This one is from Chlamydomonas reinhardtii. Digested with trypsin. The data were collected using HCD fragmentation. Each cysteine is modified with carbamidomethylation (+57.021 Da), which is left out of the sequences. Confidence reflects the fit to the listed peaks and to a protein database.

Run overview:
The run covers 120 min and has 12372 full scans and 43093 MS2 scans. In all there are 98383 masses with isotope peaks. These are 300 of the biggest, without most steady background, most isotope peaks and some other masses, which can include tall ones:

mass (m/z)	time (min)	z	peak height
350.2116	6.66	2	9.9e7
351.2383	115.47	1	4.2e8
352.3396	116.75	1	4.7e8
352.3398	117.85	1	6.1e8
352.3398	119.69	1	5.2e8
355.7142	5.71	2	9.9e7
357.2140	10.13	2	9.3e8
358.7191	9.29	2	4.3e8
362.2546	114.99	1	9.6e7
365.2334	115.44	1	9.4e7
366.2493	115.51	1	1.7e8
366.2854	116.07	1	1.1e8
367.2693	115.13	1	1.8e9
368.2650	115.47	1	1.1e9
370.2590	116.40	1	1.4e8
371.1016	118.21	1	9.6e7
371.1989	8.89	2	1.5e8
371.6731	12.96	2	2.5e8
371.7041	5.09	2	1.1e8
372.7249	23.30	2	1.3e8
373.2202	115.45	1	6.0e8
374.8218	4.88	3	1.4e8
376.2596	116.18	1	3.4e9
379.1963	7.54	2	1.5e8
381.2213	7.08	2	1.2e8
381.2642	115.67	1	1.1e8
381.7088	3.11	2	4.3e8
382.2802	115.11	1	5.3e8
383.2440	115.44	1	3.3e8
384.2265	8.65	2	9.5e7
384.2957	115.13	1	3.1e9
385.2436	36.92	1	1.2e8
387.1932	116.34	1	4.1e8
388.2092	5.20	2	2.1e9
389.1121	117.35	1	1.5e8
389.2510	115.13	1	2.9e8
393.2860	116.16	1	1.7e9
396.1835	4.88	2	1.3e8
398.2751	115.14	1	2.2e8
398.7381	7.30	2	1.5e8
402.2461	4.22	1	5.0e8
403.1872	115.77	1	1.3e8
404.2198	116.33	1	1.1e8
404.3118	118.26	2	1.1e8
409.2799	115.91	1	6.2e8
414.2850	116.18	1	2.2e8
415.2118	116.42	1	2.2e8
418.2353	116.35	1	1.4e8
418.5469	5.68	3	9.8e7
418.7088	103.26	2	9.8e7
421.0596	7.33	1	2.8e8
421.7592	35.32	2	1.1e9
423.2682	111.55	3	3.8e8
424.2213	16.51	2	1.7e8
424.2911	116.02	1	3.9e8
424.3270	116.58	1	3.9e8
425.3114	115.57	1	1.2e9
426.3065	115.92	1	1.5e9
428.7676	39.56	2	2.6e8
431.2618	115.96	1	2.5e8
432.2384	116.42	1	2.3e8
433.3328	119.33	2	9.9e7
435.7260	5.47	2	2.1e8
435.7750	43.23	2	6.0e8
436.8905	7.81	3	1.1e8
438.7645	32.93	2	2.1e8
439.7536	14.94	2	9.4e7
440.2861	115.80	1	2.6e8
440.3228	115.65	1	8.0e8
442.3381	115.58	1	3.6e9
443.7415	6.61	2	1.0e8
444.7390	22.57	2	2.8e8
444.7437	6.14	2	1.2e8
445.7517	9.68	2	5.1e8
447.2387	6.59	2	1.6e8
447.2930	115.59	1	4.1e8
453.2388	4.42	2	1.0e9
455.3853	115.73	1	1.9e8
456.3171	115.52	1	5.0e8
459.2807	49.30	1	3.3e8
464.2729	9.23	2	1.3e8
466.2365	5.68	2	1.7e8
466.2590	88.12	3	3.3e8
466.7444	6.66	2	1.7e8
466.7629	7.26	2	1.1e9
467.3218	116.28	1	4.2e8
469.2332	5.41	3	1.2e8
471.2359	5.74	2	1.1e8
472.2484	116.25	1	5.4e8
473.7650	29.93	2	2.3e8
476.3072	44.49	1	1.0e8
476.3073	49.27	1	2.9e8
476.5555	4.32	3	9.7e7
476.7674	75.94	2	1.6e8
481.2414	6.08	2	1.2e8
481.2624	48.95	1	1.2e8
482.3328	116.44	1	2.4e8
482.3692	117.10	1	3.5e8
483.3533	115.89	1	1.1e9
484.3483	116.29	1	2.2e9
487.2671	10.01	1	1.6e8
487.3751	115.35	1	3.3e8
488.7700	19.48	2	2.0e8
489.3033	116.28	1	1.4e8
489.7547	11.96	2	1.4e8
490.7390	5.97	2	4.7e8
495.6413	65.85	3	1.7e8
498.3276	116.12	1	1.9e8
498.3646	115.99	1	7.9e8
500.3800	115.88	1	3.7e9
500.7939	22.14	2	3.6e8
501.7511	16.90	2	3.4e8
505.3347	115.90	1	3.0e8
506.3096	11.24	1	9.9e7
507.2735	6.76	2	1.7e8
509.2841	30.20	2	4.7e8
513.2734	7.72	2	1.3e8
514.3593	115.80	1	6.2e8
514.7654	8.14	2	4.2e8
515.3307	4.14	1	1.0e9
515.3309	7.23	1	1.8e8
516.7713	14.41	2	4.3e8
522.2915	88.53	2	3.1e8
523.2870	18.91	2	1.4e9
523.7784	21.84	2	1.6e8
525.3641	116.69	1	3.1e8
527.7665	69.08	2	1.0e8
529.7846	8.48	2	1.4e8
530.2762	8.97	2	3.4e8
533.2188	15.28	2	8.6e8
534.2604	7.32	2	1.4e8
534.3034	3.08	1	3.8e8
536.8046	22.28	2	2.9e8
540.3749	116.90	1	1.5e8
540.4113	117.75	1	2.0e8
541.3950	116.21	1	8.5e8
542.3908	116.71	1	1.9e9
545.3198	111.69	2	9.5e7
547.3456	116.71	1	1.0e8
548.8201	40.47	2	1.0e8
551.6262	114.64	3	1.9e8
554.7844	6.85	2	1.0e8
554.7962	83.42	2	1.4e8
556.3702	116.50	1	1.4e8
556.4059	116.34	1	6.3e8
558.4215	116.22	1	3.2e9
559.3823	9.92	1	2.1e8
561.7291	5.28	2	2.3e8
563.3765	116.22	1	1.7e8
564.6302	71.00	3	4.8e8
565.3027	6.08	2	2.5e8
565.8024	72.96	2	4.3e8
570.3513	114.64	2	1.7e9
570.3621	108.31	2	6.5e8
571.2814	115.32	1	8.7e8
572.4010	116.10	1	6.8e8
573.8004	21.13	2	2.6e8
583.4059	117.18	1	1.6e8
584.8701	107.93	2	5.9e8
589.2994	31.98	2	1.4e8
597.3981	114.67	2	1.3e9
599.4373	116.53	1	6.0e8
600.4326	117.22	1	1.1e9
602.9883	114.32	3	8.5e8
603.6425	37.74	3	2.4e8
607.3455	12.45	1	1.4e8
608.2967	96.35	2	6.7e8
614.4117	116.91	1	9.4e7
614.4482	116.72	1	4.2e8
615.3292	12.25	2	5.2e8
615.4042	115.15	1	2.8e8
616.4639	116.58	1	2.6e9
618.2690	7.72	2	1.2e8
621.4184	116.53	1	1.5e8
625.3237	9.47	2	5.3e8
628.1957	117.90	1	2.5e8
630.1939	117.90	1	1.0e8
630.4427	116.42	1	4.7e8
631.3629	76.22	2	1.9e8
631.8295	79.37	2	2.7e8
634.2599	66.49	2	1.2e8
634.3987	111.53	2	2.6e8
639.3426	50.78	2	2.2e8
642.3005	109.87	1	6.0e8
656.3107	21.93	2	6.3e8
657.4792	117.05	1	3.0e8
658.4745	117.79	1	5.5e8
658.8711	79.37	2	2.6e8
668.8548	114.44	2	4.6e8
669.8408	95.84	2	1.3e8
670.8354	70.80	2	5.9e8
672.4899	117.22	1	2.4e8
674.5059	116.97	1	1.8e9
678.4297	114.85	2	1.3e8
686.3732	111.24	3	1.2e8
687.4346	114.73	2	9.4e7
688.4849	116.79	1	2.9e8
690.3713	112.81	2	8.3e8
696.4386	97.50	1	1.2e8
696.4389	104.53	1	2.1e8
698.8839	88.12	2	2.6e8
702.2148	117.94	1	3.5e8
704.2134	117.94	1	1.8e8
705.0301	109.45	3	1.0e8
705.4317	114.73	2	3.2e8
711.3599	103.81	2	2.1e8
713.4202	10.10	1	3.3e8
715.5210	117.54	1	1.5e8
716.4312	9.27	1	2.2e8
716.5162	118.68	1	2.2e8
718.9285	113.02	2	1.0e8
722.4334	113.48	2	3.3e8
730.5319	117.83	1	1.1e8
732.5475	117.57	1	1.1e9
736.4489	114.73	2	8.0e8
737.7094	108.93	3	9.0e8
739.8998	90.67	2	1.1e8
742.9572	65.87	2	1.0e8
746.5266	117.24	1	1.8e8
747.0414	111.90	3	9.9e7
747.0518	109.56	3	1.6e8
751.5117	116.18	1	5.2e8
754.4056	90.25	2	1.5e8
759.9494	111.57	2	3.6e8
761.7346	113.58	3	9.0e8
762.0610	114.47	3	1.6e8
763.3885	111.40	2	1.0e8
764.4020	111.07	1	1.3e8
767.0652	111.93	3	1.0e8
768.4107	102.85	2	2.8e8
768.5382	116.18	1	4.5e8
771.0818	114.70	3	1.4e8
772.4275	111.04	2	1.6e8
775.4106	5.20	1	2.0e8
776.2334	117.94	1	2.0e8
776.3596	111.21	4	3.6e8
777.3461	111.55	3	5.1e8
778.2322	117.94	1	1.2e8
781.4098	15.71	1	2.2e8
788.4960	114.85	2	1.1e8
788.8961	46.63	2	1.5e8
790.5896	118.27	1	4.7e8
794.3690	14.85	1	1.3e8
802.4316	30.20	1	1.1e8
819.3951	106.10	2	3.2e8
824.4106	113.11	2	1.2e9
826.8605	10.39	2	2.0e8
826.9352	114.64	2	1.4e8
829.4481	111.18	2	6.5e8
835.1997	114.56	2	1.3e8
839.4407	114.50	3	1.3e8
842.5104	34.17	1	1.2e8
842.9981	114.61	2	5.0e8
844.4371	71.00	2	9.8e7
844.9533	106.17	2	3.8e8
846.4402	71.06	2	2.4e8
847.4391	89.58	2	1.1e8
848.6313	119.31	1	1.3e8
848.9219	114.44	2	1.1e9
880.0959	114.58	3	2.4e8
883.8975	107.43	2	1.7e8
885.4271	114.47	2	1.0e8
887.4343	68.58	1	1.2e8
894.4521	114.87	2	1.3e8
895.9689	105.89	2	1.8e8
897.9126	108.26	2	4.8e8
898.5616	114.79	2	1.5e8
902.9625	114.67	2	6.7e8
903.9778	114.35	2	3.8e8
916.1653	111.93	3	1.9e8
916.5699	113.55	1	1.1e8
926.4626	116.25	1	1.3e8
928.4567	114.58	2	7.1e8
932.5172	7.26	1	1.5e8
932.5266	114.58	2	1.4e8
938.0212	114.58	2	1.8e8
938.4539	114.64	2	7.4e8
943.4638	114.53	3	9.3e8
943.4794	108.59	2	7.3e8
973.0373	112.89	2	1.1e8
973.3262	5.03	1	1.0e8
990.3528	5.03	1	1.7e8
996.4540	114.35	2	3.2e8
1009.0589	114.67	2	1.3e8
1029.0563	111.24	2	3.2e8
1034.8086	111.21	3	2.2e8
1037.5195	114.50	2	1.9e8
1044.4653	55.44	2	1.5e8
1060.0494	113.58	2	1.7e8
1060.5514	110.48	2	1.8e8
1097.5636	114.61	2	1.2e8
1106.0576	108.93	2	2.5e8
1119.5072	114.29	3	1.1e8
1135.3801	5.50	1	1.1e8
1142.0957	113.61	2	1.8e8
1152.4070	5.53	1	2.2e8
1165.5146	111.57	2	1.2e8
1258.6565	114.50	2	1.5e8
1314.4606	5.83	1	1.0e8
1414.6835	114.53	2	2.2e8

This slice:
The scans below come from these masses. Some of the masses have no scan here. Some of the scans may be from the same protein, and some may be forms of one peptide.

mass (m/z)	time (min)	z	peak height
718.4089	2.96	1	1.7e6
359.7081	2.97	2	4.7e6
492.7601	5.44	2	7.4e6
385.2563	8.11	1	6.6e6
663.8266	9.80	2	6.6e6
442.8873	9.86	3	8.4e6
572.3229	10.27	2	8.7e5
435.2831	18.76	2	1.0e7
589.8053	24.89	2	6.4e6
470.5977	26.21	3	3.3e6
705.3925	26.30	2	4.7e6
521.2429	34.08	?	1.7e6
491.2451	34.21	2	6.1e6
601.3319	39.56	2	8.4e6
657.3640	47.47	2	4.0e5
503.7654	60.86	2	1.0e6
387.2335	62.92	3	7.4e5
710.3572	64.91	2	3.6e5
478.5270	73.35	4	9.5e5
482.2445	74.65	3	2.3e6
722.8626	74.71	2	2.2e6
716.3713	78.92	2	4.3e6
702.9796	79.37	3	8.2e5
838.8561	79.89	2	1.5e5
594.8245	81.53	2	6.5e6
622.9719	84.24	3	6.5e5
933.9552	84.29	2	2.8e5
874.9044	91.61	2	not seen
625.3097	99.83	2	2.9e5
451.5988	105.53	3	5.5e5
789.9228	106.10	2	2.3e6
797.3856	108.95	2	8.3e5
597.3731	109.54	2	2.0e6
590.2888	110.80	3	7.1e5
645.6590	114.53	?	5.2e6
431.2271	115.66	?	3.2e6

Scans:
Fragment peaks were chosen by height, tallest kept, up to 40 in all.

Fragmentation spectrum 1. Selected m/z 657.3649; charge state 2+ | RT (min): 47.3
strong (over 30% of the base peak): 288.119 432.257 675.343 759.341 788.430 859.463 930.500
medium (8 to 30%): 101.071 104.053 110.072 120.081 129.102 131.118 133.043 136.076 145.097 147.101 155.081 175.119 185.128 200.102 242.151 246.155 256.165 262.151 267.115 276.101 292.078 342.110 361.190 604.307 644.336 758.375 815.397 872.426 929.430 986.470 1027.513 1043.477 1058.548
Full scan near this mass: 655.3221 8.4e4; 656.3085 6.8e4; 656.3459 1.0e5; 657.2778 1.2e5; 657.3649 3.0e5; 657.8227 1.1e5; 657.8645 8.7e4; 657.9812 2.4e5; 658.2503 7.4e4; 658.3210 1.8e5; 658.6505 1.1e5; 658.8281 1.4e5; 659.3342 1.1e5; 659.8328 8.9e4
Shortlist:
1) AALQAAIATQEAR	confident, 99%
Protein: NB-ARC domain-containing protein (CHLRE_17g706250v5, A0A2K3CPB8)
Peak annotations:
y1 175.12
y2 246.16
y5 604.31
y6 675.34
y7 788.43
y8 859.46
y9 930.50
b3 256.17
imm(Q) 101.07
Another precursor seems to contribute: HQSTTFGVAGGGGGGGPDGLSR [z=3] - y2 262.15, y4 432.26, y6 644.34, y8 758.38, b7 759.34, y9 815.40, y10 872.43, b10 986.47

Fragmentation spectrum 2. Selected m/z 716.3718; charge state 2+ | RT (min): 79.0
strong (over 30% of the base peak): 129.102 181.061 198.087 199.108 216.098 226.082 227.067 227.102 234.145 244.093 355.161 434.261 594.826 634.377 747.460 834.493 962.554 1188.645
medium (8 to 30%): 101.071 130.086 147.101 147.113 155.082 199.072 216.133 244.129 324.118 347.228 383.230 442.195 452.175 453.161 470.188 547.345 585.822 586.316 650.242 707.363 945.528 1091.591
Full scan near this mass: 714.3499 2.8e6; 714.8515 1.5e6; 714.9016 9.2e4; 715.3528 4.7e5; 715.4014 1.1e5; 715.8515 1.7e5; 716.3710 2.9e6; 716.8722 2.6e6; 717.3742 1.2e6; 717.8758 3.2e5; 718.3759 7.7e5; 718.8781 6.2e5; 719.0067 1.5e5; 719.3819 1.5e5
Shortlist:
1) QDPEQSLSLSISK	confident, 99%
Protein: Uncharacterized protein (CHLRE_12g498200v5, A8JGK2)
Peak annotations:
y1 147.11
y2 234.15
y3 347.23
y4 434.26
y5 547.35
y6 634.38
y7 747.46
y8 834.49
y9 962.55
y10 1091.59
y11 1188.65
y11^2 594.83
b2 244.09
b4 470.19
y1-H2O 129.10
y1-NH3 130.09
y2-H2O 216.13
y9-NH3 945.53
y11-H2O^2 585.82
y11-NH3^2 586.32
b2-H2O 226.08
b2-NH3 227.07
b3-NH3 324.12
b4-H2O 452.18
b4-NH3 453.16
a1 101.07
a2 216.10
a4 442.20
prec-H2O^2 707.36
internal PE-CO 199.11
internal PE 227.10
internal PEQ 355.16

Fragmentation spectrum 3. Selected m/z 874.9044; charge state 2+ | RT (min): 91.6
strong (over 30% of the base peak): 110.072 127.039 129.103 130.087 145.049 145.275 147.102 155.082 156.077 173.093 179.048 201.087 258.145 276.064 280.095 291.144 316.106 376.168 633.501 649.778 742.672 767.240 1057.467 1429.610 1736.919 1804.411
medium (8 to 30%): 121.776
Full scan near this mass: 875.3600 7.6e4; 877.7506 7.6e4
Shortlist: no peptide assigned

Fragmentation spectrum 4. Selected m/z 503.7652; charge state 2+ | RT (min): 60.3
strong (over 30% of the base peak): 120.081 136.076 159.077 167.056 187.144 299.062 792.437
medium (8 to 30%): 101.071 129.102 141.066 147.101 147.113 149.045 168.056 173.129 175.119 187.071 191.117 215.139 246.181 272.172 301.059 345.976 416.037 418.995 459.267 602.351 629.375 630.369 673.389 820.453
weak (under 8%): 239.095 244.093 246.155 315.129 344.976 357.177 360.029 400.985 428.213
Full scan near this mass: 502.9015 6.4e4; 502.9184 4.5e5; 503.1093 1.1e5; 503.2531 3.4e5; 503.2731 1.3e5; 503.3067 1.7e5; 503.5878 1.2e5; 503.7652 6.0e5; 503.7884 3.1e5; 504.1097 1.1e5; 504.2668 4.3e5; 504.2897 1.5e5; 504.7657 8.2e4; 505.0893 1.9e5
Shortlist:
1) DAFANELVK	confident, 99%
Protein: Dynein regulatory complex subunit 6 (DRC6, A8JHD7)
Peak annotations:
y1 147.11
y2 246.18
y5 602.35
y6 673.39
y7 820.45
b2 187.07
y1-H2O 129.10
a2 159.08
internal ANE 315.13
internal NEL 357.18
internal ANEL 428.21
imm(F) 120.08

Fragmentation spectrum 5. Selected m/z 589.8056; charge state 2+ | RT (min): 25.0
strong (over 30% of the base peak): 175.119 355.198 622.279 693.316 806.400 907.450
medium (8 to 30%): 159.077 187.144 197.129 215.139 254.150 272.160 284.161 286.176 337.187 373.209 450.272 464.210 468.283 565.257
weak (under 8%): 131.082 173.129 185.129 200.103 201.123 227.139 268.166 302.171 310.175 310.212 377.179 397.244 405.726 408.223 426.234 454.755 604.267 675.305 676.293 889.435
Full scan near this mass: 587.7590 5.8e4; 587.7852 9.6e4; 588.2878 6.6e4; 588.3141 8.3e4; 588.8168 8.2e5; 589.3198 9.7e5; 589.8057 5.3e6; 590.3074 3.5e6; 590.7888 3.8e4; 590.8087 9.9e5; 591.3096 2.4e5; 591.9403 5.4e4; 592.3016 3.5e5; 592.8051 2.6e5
Shortlist:
1) ASITLAGTSSDR	confident, 99%
Protein: Flagellar associated protein (FAP141, A0ABF7PHH0)
Peak annotations:
y1 175.12
y3 377.18
y4 464.21
y5 565.26
y6 622.28
y7 693.32
y8 806.40
y9 907.45
b2 159.08
b3 272.16
b4 373.21
y6-H2O 604.27
y7-H2O 675.31
y7-NH3 676.29
y9-H2O 889.44
b3-H2O 254.15
b4-H2O 355.20
b5-H2O 468.28
a2 131.08
internal SI-CO 173.13
internal LA 185.13
internal IT-CO 187.14
internal IT-H2O 197.13
internal SI 201.12
internal IT 215.14
internal TLA-H2O 268.17
internal SIT-H2O 284.16
internal TLA 286.18
internal SIT 302.17

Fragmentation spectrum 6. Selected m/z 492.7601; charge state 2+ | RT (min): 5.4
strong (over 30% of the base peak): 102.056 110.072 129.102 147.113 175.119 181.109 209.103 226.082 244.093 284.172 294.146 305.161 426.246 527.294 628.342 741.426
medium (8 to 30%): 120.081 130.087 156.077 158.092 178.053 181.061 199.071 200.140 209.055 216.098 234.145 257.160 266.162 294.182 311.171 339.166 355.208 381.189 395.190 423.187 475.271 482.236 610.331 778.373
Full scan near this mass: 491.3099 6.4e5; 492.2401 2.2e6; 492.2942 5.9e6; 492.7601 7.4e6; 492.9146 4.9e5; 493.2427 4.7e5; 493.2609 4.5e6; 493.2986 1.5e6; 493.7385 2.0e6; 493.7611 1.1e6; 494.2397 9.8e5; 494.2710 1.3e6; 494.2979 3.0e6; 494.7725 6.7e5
Shortlist:
1) ENLTTAAHK	confident, 99%
Protein: Dynein regulatory complex subunit 6 (DRC6, A8JHD7)
Peak annotations:
y1 147.11
y2 284.17
y3 355.21
y4 426.25
y5 527.29
y6 628.34
y7 741.43
b2 244.09
y1-H2O 129.10
y1-NH3 130.09
y2-H2O 266.16
y6-H2O 610.33
b2-H2O 226.08
b3-H2O 339.17
a1 102.06
a2 216.10
internal AH-CO 181.11
internal AH 209.10
internal TAAH 381.19
imm(H) 110.07

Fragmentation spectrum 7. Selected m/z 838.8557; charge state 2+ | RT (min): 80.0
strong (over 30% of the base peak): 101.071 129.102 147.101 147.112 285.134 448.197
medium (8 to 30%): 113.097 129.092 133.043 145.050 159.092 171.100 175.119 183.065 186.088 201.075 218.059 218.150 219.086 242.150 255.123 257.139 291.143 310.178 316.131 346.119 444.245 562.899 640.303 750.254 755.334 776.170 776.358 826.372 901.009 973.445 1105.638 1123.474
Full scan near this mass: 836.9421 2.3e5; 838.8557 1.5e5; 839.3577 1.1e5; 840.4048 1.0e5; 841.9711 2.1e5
Shortlist:
1) CGQGEATFADGSWYK	confident, 99%
Protein: Uncharacterized protein (CHLRE_16g688650v5, A0A2K3CU52)
Peak annotations:
y1 147.11
y2 310.18
y5 640.30
y6 755.33
y7 826.37
y8 973.45
b2 218.06
b3 346.12
y1-H2O 129.10
a1 133.04
imm(Q) 101.07
imm(W) 159.09

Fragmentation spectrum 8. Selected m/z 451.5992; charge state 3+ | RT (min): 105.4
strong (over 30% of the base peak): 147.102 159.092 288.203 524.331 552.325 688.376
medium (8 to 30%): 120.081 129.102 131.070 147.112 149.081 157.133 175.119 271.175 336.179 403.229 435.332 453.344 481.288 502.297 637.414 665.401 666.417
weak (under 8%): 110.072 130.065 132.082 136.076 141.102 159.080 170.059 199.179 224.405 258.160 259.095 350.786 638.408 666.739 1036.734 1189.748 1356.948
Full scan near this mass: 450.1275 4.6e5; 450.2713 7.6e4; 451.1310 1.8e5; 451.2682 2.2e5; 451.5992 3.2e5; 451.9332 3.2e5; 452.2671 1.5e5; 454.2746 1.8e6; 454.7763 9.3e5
Shortlist:
1) RVPAGALWVDLR	confident, 99%
Protein: NB-ARC domain-containing protein (CHLRE_17g706250v5, A0A2K3CPB8)
Peak annotations:
y1 175.12
y2 288.20
y3 403.23
y4 502.30
y5 688.38
b5 481.29
b6 552.33
y2-NH3 271.18
y5-NH3^2 336.18
b2-NH3^2 120.08
a6 524.33
imm(W) 159.09

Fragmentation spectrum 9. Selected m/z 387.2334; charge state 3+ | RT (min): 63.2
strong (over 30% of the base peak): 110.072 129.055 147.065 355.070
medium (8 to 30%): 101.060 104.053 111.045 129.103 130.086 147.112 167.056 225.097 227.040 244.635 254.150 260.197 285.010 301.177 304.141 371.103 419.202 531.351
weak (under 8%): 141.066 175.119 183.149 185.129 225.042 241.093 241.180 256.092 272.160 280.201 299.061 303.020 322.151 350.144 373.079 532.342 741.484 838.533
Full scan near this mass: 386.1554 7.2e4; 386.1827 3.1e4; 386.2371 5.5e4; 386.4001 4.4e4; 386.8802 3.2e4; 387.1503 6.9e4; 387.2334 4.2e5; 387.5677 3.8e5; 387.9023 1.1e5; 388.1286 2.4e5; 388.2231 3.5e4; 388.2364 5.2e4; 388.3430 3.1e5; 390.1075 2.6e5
Shortlist:
1) PSHPPIASLLK	confident, 99%
Protein: Dynein regulatory complex subunit 6 (DRC6, A8JHD7)
Peak annotations:
y1 147.11
y2 260.20
y5 531.35
y7 741.48
y8 838.53
b3 322.15
b4 419.20
y1-H2O 129.10
y1-NH3 130.09
b3-H2O 304.14
internal IAS-H2O 254.15
internal IAS 272.16
imm(H) 110.07

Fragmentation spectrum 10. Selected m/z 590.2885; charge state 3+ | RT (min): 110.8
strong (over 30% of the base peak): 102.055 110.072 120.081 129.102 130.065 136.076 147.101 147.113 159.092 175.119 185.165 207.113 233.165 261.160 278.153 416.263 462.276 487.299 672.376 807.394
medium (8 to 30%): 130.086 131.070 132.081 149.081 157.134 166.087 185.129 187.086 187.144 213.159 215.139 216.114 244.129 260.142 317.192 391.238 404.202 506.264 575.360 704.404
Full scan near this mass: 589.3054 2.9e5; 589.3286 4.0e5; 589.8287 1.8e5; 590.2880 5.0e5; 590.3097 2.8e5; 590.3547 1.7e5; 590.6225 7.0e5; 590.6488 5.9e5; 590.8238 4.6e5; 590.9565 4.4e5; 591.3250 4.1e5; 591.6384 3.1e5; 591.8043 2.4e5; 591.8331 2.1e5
Shortlist:
1) KDYVWDEEEIALMK	confident, 99%
Protein: Uncharacterized protein (CHLRE_12g498200v5, A8JGK2)
Peak annotations:
y1 147.11
y2 278.15
y3 391.24
y4 462.28
y5 575.36
y6 704.40
b2 244.13
b4 506.26
y1-H2O 129.10
y1-NH3 130.09
y2-H2O 260.14
imm(E) 102.06
imm(Y) 136.08
imm(W) 159.09
Another precursor seems to contribute: GWTALHFAAAAGQAVAAR [z=3] - y1 175.12, y3 317.19, y4 416.26, y5 487.30, y7 672.38

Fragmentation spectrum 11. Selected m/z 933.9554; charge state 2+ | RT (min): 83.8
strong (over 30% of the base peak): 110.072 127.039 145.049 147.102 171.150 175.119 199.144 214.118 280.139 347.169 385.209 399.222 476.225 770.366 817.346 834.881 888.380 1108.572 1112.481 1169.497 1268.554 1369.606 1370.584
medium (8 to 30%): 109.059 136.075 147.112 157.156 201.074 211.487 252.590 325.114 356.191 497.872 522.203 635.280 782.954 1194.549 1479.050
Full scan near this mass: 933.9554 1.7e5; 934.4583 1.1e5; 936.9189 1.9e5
Shortlist:
1) VVEGLTVGSHAPEDWDR	confident, 99%
Protein: Uncharacterized protein (CHLRE_16g688650v5, A0A2K3CU52)
Peak annotations:
y1 175.12
y3 476.23
y6 817.35
y7 888.38
y9 1112.48
y10 1169.50
y11 1268.55
y12 1369.61
y14^2 770.37
y15^2 834.88
b2 199.14
b4 385.21
a2 171.15
internal VEGL 399.22
imm(H) 110.07

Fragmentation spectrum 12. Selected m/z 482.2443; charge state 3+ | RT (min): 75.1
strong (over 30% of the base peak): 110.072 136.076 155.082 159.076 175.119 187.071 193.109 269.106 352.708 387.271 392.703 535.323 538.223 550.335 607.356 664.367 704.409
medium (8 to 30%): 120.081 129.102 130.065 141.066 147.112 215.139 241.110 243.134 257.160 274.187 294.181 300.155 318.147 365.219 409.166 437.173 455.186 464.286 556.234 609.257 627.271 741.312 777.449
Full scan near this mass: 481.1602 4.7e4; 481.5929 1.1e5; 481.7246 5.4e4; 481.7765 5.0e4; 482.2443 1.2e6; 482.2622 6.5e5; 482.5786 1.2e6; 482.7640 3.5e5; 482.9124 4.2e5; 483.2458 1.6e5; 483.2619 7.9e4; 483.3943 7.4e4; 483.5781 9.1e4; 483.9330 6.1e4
Shortlist:
1) HMWTANPGYIVR	confident, 99%
Protein: Uncharacterized protein (CHLRE_12g498200v5, A8JGK2)
Peak annotations:
y1 175.12
y2 274.19
y3 387.27
y4 550.34
y5 607.36
y6 704.41
y6^2 352.71
b2 269.11
b3 455.19
b4 556.23
b5 627.27
b6 741.31
y2-NH3 257.16
b3-H2O 437.17
b4-H2O 538.22
b5-H2O 609.26
a2 241.11
internal PG 155.08
internal PGY 318.15
imm(H) 110.07
imm(Y) 136.08

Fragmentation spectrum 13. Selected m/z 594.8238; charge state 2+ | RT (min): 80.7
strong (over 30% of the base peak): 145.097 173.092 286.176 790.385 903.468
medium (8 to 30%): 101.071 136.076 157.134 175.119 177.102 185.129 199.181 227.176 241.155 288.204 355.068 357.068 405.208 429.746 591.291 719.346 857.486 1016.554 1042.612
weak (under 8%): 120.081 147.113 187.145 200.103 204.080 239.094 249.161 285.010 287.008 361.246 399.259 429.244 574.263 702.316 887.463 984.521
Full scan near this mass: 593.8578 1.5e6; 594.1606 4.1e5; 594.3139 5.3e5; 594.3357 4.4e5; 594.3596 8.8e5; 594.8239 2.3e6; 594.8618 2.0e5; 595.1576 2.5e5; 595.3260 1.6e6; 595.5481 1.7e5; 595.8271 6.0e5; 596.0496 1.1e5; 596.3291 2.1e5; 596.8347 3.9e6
Shortlist:
1) TAIIAQWTER	confident, 99%
Protein: Flagellar associated protein (FAP141, A0ABF7PHH0)
Peak annotations:
y1 175.12
y3 405.21
y4 591.29
y5 719.35
y6 790.39
y7 903.47
y8 1016.55
b2 173.09
b3 286.18
b4 399.26
y4-NH3 574.26
y5-NH3 702.32
a2 145.10
internal AI-CO 157.13
internal AI 185.13
internal II-CO 199.18
internal AQ 200.10
internal II 227.18
imm(Q) 101.07

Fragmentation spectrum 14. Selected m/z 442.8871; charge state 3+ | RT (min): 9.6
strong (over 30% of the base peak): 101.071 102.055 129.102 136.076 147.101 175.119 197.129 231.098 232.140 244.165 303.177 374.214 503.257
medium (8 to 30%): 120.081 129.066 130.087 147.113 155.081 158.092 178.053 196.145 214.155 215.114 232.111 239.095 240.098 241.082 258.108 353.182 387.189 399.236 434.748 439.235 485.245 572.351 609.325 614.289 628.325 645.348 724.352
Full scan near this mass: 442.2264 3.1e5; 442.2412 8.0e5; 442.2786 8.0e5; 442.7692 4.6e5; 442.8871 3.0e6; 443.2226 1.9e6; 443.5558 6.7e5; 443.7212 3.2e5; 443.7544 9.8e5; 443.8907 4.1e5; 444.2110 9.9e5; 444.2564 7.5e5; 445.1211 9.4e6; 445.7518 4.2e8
Shortlist:
1) KYFQEQEAAGR	confident, 99%
Protein: Uncharacterized protein (CHLRE_12g498200v5, A8JGK2)
Peak annotations:
y1 175.12
y2 232.14
y3 303.18
y4 374.21
y5 503.26
b3 439.24
y1-NH3 158.09
y2-NH3 215.11
y5-H2O 485.25
y6-NH3 614.29
internal AG 129.07
internal QE-H2O 240.10
internal QE 258.11
imm(Q) 101.07
imm(E) 102.06
imm(F) 120.08
imm(Y) 136.08

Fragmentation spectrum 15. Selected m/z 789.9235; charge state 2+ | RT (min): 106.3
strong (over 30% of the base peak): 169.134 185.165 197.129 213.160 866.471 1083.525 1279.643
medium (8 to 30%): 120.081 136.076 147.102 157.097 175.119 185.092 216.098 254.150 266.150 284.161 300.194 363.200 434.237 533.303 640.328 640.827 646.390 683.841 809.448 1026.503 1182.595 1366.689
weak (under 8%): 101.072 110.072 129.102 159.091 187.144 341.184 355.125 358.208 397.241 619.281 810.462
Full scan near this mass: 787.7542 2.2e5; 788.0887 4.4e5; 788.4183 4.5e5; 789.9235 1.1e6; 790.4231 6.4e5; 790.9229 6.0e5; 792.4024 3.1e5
Shortlist:
1) LVSPVGCGYLVASTR	confident, 99%
Protein: Uncharacterized protein (CHLRE_16g688650v5, A0A2K3CU52)
Peak annotations:
y1 175.12
y3 363.20
y4 434.24
y5 533.30
y6 646.39
y7 809.45
y8 866.47
y9 1026.50
y10 1083.53
y11 1182.60
y12 1279.64
y12^2 640.33
y13 1366.69
y13^2 683.84
b2 213.16
b3 300.19
b4 397.24
a2 185.17
internal VG-CO 129.10
internal VG 157.10
internal PV-CO 169.13
internal SP 185.09
internal PV 197.13
internal PVG 254.15
internal VSP-H2O 266.15
internal VSP 284.16
internal SPVG 341.18
imm(Y) 136.08
y12^2 13C 640.83

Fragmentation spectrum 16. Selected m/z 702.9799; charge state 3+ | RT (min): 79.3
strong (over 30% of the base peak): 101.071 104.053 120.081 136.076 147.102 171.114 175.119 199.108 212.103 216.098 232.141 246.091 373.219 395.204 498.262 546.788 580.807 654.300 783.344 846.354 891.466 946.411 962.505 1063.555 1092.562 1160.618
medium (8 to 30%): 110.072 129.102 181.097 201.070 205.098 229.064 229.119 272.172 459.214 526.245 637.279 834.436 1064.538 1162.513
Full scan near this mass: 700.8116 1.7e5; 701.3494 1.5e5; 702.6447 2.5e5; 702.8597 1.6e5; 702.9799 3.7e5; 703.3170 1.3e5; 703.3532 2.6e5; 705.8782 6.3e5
Shortlist:
1) YGTHVAGCVSQYEQMYGR as its M+1 isotope	probable, 90%
Protein: NB-ARC domain-containing protein (CHLRE_17g706250v5, A0A2K3CPB8)
Peak annotations:
y1 175.12
y2 232.14
y3 395.20
y4 526.25
y5 654.30
y6 783.34
y7 946.41
b8 846.35
y5-NH3 637.28
imm(Q) 101.07
imm(M) 104.05
imm(H) 110.07
imm(Y) 136.08

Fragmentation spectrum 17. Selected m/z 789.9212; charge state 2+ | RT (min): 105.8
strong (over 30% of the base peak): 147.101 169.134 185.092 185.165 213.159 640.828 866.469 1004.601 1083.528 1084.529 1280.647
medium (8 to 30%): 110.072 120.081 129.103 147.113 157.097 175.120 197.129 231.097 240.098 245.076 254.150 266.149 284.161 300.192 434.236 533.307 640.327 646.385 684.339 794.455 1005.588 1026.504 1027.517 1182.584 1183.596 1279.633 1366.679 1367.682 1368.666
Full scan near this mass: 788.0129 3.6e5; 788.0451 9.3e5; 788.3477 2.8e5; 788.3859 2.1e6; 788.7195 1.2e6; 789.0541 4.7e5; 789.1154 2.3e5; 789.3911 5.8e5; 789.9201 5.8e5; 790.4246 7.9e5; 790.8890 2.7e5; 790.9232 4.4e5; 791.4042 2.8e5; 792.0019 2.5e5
The same precursor as scan 15. Recurring here: scan 15's y6, y8, y9, y10, y11, y12, y12^2 and y13.
Shortlist:
1) LVSPVGCGYLVASTR	confident, 99%
Protein: Uncharacterized protein (CHLRE_16g688650v5, A0A2K3CU52)
Peak annotations:
y1 175.12
y4 434.24
y5 533.31
y6 646.39
y8 866.47
y9 1026.50
y10 1083.53
y11 1182.58
y12 1279.63
y12^2 640.33
y13 1366.68
b2 213.16
b3 300.19
a2 185.17
internal PVG 254.15
internal VSP-H2O 266.15
internal VSP 284.16

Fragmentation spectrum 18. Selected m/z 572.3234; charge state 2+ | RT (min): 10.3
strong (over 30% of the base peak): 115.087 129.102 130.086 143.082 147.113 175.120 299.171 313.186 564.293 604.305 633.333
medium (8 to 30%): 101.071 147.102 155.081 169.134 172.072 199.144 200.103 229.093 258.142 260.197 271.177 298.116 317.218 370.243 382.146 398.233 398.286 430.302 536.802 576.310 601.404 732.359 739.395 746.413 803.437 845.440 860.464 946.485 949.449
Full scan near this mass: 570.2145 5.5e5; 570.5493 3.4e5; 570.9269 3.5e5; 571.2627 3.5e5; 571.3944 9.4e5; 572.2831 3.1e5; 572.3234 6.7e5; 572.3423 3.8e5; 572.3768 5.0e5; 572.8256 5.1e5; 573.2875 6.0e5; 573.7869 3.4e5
Shortlist:
1) AAADKEALAGVK	probable, 90%
Protein: Dynein regulatory complex subunit 6 (DRC6, A8JHD7)
Peak annotations:
y1 147.11
y11^2 536.80
b2 143.08
y1-H2O 129.10
y1-NH3 130.09
a2 115.09

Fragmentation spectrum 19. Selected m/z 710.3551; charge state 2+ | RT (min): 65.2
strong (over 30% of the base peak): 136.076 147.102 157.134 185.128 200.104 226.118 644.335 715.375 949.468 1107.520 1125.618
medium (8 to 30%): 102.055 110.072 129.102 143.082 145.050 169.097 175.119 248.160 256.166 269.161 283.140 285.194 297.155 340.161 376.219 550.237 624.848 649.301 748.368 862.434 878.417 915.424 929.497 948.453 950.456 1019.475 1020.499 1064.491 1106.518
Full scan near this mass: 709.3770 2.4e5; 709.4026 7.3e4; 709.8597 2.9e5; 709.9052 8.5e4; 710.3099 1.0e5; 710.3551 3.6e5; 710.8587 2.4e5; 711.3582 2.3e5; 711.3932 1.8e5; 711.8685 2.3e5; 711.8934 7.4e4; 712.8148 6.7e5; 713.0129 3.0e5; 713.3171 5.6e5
Shortlist:
1) AAGLSAAEVVAGCSR as its M+1 isotope	probable, 90%
Protein: Uncharacterized protein (CHLRE_06g270800v5, A0A2K3DNB3)
Peak annotations:
y1 175.12
y5 550.24
y6 649.30
y7 748.37
y9 948.45
y10 1019.48
y11 1106.52
b2 143.08
b3 200.10
imm(E) 102.06
y11 13C 1107.52

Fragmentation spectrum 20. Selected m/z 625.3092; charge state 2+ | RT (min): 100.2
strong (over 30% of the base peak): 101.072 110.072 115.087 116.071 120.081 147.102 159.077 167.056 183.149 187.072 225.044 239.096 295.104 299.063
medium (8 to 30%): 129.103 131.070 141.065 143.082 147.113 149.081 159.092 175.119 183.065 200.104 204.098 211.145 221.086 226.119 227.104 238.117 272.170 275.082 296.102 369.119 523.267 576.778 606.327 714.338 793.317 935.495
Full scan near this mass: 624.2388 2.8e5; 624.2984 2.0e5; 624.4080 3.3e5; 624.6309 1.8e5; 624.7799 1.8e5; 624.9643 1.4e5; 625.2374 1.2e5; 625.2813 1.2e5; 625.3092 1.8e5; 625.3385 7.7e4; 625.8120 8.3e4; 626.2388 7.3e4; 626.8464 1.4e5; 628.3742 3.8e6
Shortlist:
1) DAQTDITNMLK	likely, 70%
Protein: NB-ARC domain-containing protein (CHLRE_17g706250v5, A0A2K3CPB8), if the peptide is right
Peak annotations:
y1 147.11
y5 606.33
y8 935.50
b2 187.07
y1-H2O 129.10
y9-H2O^2 523.27
a2 159.08
imm(Q) 101.07

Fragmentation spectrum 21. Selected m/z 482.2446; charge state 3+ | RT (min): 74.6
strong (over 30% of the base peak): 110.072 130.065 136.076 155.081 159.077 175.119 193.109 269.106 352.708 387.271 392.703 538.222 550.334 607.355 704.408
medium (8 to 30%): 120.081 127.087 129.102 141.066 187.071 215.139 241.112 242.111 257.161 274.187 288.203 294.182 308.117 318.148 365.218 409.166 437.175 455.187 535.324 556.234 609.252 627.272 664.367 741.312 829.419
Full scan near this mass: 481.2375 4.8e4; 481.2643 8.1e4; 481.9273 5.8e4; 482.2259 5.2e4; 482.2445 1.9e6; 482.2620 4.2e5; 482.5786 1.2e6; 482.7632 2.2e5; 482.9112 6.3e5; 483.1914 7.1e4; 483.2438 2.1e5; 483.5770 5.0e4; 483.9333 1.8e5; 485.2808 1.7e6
Same precursor as scan 12. Recurring here: scan 12's b6, y1, y2, y3, y4, y5, y6 and y6^2.
Shortlist:
1) HMWTANPGYIVR	confident, 99%
Protein: Uncharacterized protein (CHLRE_12g498200v5, A8JGK2)
Peak annotations:
y1 175.12
y2 274.19
y3 387.27
y4 550.33
y5 607.36
y6 704.41
y6^2 352.71
b2 269.11
b3 455.19
b4 556.23
b5 627.27
b6 741.31
y2-NH3 257.16
b3-H2O 437.18
b4-H2O 538.22
a2 241.11
internal PG-CO 127.09
internal PG 155.08
imm(H) 110.07
imm(Y) 136.08

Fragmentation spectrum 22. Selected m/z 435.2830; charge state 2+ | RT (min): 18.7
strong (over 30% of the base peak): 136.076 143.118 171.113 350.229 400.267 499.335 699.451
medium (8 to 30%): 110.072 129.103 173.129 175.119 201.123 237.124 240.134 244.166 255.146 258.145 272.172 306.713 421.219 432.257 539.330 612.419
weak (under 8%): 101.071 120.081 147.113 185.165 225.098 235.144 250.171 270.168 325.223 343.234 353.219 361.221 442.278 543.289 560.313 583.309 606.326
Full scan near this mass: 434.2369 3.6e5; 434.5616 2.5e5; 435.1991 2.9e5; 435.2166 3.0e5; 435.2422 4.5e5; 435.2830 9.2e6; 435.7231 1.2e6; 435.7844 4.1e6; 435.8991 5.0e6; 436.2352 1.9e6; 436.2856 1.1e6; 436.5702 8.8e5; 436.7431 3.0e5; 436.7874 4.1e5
Shortlist:
1) GLSLVKPR	confident, 99%
Protein: Flagellar associated protein (FAP141, A0ABF7PHH0)
Peak annotations:
y1 175.12
y2 272.17
y3 400.27
y4 499.34
y4^2 250.17
y5 612.42
y5^2 306.71
y6 699.45
y6^2 350.23
b2 171.11
b3 258.15
y2-NH3 255.15
b3-H2O 240.13
b4-H2O 353.22
a2 143.12
internal LS-CO 173.13
internal LS 201.12
internal VKP 325.22

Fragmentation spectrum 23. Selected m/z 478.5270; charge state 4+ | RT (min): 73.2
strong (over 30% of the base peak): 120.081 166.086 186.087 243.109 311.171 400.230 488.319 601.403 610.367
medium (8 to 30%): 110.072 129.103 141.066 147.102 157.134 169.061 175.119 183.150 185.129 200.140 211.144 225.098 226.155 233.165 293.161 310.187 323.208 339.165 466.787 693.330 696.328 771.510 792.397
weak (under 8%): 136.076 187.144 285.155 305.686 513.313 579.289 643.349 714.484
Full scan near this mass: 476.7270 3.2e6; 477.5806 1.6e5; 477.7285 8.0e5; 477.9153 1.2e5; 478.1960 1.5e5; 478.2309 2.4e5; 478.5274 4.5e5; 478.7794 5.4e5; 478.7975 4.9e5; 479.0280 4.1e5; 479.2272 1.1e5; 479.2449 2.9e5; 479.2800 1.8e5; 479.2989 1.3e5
Shortlist:
1) LANITLHSEPPKPLPAGR	probable, 90%
Protein: Uncharacterized protein (CHLRE_16g688650v5, A0A2K3CU52)
Peak annotations:
y1 175.12
y4 400.23
y6 610.37
y6^2 305.69
y9^2 466.79
y12^2 643.35
b2 185.13
a2 157.13
internal PPK 323.21
imm(H) 110.07

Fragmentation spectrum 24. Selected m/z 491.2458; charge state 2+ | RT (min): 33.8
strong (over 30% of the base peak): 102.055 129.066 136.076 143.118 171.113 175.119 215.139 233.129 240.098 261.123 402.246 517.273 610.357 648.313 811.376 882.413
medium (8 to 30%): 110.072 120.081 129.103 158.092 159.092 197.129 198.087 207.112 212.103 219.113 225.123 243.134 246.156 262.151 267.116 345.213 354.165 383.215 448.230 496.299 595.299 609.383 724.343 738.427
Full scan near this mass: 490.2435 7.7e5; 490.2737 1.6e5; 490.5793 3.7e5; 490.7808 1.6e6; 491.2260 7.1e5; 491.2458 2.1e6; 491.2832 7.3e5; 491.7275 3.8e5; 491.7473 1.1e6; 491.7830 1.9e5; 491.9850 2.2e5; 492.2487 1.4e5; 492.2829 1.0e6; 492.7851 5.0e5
Shortlist:
1) VAYMDNIR	confident, 99%
Protein: Uncharacterized protein (CHLRE_12g498200v5, A8JGK2)
Peak annotations:
y1 175.12
y3 402.25
y4 517.27
y5 648.31
y6 811.38
y7 882.41
b2 171.11
y1-NH3 158.09
a2 143.12
imm(Y) 136.08
Another precursor seems to contribute: ELELIHAR [z=2] - b2 243.13, y2 246.16, y3 383.22, y4 496.30, y5 609.38, y6 738.43

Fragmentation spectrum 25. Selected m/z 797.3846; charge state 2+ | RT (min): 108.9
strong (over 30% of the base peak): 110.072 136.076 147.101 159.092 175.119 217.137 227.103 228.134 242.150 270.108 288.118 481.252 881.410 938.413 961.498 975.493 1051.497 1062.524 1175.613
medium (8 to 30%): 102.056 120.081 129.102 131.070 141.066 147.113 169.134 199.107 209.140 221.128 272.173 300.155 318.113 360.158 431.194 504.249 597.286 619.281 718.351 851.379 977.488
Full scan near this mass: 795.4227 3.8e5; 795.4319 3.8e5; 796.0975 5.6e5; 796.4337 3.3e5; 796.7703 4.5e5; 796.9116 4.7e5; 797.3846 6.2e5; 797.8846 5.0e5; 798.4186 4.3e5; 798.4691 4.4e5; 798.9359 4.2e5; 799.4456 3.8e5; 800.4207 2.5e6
Shortlist:
1) GTEMLSPSELCTLR	probable, 90%
Protein: Uncharacterized protein (CHLRE_06g270800v5, A0A2K3DNB3)
Peak annotations:
y1 175.12
y8 975.49
y9 1062.52
y10 1175.61
y12^2 718.35
b3 288.12
b6 619.28
b2-H2O 141.07
b3-H2O 270.11
imm(E) 102.06

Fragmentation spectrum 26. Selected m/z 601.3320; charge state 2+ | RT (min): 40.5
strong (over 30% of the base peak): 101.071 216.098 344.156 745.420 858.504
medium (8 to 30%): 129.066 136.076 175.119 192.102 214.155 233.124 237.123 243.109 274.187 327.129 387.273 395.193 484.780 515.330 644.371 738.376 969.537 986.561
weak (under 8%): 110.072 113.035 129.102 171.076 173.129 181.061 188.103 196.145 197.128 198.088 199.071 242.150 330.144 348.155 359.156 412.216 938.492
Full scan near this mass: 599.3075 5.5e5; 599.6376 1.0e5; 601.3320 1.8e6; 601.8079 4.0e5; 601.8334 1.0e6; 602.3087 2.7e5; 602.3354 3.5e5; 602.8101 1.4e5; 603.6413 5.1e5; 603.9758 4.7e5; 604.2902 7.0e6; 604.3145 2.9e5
Shortlist:
1) TNQITEQIVR	confident, 99%
Protein: Uncharacterized protein (CHLRE_12g498200v5, A8JGK2)
Peak annotations:
y1 175.12
y2 274.19
y3 387.27
y4 515.33
y5 644.37
y6 745.42
y7 858.50
y8 986.56
b2 216.10
b3 344.16
y8-NH3 969.54
y8-H2O^2 484.78
b2-H2O 198.09
b2-NH3 199.07
b3-NH3 327.13
a2 188.10
internal QI-CO 214.16
internal QI 242.15
internal NQ 243.11
internal TEQ 359.16
imm(Q) 101.07

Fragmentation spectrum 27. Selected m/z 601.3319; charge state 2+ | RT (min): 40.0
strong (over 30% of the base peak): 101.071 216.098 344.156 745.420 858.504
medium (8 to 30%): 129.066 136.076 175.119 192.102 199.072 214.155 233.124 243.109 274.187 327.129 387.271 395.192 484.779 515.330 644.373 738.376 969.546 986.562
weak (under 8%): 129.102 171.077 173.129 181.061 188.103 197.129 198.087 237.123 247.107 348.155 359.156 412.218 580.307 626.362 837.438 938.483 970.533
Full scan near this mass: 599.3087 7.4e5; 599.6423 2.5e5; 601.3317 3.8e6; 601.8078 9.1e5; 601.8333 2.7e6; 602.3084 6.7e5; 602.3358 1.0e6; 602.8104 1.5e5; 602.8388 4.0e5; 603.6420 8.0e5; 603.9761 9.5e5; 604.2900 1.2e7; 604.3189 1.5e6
Same precursor as scan 26. Recurring here: that scan's y1, y2, y3, y4, y5, y6, y7 and y8.
Shortlist:
1) TNQITEQIVR	confident, 99%
Protein: Uncharacterized protein (CHLRE_12g498200v5, A8JGK2)
Peak annotations:
y1 175.12
y2 274.19
y3 387.27
y4 515.33
y5 644.37
y6 745.42
y7 858.50
y8 986.56
b2 216.10
b3 344.16
y5-H2O 626.36
y8-H2O^2 484.78
b2-H2O 198.09
b2-NH3 199.07
b3-NH3 327.13
a2 188.10
internal NQ 243.11
internal TEQ 359.16
imm(Q) 101.07

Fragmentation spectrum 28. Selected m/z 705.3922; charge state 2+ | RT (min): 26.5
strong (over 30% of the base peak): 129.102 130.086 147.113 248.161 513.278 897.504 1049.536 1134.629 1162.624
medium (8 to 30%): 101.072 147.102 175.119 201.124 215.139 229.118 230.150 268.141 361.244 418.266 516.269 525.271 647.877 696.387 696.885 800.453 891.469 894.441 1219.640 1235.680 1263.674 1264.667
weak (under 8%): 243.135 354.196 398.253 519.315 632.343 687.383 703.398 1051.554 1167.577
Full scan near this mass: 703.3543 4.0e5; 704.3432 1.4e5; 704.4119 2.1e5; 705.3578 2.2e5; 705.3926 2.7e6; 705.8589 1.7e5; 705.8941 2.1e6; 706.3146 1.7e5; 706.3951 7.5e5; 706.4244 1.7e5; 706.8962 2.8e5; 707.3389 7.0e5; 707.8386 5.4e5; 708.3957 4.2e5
Shortlist:
1) DLQRPPPSTGLTK	confident, 99%
Protein: Flagellar associated protein (FAP141, A0ABF7PHH0)
Peak annotations:
y1 147.11
y2 248.16
y3 361.24
y4 418.27
y5 519.32
y7 703.40
y8 800.45
y9 897.50
y12^2 647.88
b2 229.12
b4 513.28
b6^2 354.20
b8 891.47
b10 1049.54
b10^2 525.27
b11 1162.62
b12 1263.67
b12^2 632.34
y1-H2O 129.10
y1-NH3 130.09
y2-H2O 230.15
b10-H2O^2 516.27
a2 201.12
a11 1134.63
a12 1235.68
prec-H2O^2 696.39
prec-NH3^2 696.89
internal LT 215.14
internal LQR 398.25
imm(Q) 101.07
b12 13C 1264.67

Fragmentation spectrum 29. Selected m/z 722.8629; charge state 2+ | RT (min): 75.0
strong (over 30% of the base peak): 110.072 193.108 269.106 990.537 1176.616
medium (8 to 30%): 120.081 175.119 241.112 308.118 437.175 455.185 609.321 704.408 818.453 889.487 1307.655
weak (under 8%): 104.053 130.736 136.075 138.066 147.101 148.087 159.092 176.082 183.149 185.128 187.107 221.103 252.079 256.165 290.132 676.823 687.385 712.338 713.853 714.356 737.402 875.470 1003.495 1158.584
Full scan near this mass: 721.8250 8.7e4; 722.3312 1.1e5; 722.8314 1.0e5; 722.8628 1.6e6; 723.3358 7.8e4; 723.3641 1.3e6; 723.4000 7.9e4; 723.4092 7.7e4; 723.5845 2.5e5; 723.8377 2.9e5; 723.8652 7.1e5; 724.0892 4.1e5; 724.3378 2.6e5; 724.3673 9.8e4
Same neutral mass as scan 12, at another charge and at about the same time. The peaks in common include that scan's b2, b3, y1 and y6.
Shortlist:
1) HMWTANPGYIVR	confident, 99%
Protein: Uncharacterized protein (CHLRE_12g498200v5, A8JGK2)
Peak annotations:
y1 175.12
y6 704.41
y7 818.45
y8 889.49
y9 990.54
y10 1176.62
y11 1307.66
b2 269.11
b3 455.19
y6-NH3 687.39
b3-H2O 437.18
a2 241.11
prec-H2O^2 713.85
imm(M) 104.05
imm(H) 110.07
imm(Y) 136.08
imm(W) 159.09
prec-H2O^2 13C 714.36

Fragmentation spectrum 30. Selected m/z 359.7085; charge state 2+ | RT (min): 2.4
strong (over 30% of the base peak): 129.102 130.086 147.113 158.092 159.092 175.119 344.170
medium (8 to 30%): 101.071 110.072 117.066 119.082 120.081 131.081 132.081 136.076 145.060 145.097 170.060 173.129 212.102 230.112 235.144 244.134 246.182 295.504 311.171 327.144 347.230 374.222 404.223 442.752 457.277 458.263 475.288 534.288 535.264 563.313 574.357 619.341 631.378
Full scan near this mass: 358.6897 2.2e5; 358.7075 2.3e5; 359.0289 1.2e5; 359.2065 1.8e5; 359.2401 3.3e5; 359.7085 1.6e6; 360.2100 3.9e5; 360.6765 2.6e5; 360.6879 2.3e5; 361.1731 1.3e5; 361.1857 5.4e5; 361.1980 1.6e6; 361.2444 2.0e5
Shortlist:
1) SGVQTVK	confident, 98%
Protein: Flagellar associated protein (FAP141, A0ABF7PHH0)
Peak annotations:
y1 147.11
y2 246.18
y3 347.23
y4 475.29
y5 574.36
y6 631.38
b2 145.06
y1-H2O 129.10
y1-NH3 130.09
y4-H2O 457.28
y4-NH3 458.26
a2 117.07
imm(Q) 101.07

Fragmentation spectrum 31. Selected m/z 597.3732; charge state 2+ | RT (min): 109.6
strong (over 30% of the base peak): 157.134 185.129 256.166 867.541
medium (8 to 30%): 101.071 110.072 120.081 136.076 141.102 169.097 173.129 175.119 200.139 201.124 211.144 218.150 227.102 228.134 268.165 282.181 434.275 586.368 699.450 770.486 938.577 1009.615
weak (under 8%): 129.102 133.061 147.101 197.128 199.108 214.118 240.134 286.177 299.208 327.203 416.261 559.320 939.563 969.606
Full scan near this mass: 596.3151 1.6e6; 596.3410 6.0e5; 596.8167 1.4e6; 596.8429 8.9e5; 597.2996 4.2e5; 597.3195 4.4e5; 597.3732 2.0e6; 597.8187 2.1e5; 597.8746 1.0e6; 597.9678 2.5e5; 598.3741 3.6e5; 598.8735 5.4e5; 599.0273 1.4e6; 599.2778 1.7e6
Shortlist:
1) ALAAPALGLAAVR	confident, 99%
Protein: Uncharacterized protein (CHLRE_06g270800v5, A0A2K3DNB3)
Peak annotations:
y1 175.12
y4 416.26
y6 586.37
y7 699.45
y8 770.49
y9 867.54
y9^2 434.28
y10 938.58
y11 1009.62
b2 185.13
b3 256.17
b4 327.20
a2 157.13
a4 299.21
internal AP-CO 141.10
internal AP 169.10
internal AAP 240.13
internal PAL 282.18

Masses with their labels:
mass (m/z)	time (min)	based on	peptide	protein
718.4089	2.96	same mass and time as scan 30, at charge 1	SGVQTVK	FAP141
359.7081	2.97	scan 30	SGVQTVK	FAP141
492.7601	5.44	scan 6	ENLTTAAHK	DRC6
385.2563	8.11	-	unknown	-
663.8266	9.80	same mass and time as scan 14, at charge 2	KYFQEQEAAGR	Uncharacterized protein (A8JGK2)
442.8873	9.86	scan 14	KYFQEQEAAGR	Uncharacterized protein (A8JGK2)
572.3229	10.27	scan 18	AAADKEALAGVK	DRC6
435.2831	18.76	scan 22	GLSLVKPR	FAP141
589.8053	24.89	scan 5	ASITLAGTSSDR	FAP141
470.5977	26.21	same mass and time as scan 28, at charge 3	DLQRPPPSTGLTK	FAP141
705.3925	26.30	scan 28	DLQRPPPSTGLTK	FAP141
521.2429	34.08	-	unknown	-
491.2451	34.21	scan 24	VAYMDNIR	Uncharacterized protein (A8JGK2)
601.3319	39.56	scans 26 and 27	TNQITEQIVR	Uncharacterized protein (A8JGK2)
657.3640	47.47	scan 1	AALQAAIATQEAR	NB-ARC domain-containing protein (A0A2K3CPB8)
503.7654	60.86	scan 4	DAFANELVK	DRC6
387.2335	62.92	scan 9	PSHPPIASLLK	DRC6
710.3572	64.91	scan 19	AAGLSAAEVVAGCSR as its M+1 isotope	Uncharacterized protein (A0A2K3DNB3)
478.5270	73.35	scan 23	LANITLHSEPPKPLPAGR	Uncharacterized protein (A0A2K3CU52)
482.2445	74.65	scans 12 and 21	HMWTANPGYIVR	Uncharacterized protein (A8JGK2)
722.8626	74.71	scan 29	HMWTANPGYIVR	Uncharacterized protein (A8JGK2)
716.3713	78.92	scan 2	QDPEQSLSLSISK	Uncharacterized protein (A8JGK2)
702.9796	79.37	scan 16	YGTHVAGCVSQYEQMYGR as its M+1 isotope	NB-ARC domain-containing protein (A0A2K3CPB8)
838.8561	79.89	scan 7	CGQGEATFADGSWYK	Uncharacterized protein (A0A2K3CU52)
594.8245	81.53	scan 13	TAIIAQWTER	FAP141
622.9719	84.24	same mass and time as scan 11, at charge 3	VVEGLTVGSHAPEDWDR	Uncharacterized protein (A0A2K3CU52)
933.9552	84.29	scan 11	VVEGLTVGSHAPEDWDR	Uncharacterized protein (A0A2K3CU52)
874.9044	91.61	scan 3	unknown	-
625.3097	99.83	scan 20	DAQTDITNMLK (uncertain)	NB-ARC domain-containing protein (A0A2K3CPB8), if the peptide is right
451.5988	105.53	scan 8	RVPAGALWVDLR	NB-ARC domain-containing protein (A0A2K3CPB8)
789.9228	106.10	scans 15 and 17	LVSPVGCGYLVASTR	Uncharacterized protein (A0A2K3CU52)
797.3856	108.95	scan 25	GTEMLSPSELCTLR	Uncharacterized protein (A0A2K3DNB3)
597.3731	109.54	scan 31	ALAAPALGLAAVR	Uncharacterized protein (A0A2K3DNB3)
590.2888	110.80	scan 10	KDYVWDEEEIALMK	Uncharacterized protein (A8JGK2)
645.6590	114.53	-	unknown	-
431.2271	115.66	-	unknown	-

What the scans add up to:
- Scans 1, 8 and 16: 3 peptides of NB-ARC domain-containing protein (CHLRE_17g706250v5, A0A2K3CPB8). These scans cover residues 469-481, 653-664 and 1010-1027 of its 1331 residues. Scan 20 may belong here too.
- Scans 2, 10, 12, 14, 21, 24, 26, 27 and 29: 6 peptides of Uncharacterized protein (CHLRE_12g498200v5, A8JGK2). These scans cover residues 7-24, 31-41, 71-95 and 106-119 of its 156 residues.
- Scans 4, 6, 9 and 18: 4 peptides of Dynein regulatory complex subunit 6 (DRC6, A8JHD7). These scans cover residues 75-83 and 215-246 of its 260 residues.
- Scans 5, 13, 22, 28 and 30: 5 peptides of Flagellar associated protein (FAP141, A0ABF7PHH0). These scans cover residues 31-65, 71-77 and 103-110 of its 111 residues.
- Scans 7, 11, 15, 17 and 23: 4 peptides of Uncharacterized protein (CHLRE_16g688650v5, A0A2K3CU52). These scans cover residues 177-191, 338-355 and 412-443 of its 470 residues.
- Scans 19, 25 and 31: 3 peptides of Uncharacterized protein (CHLRE_06g270800v5, A0A2K3DNB3). These scans cover residues 131-144, 186-198 and 240-254 of its 465 residues.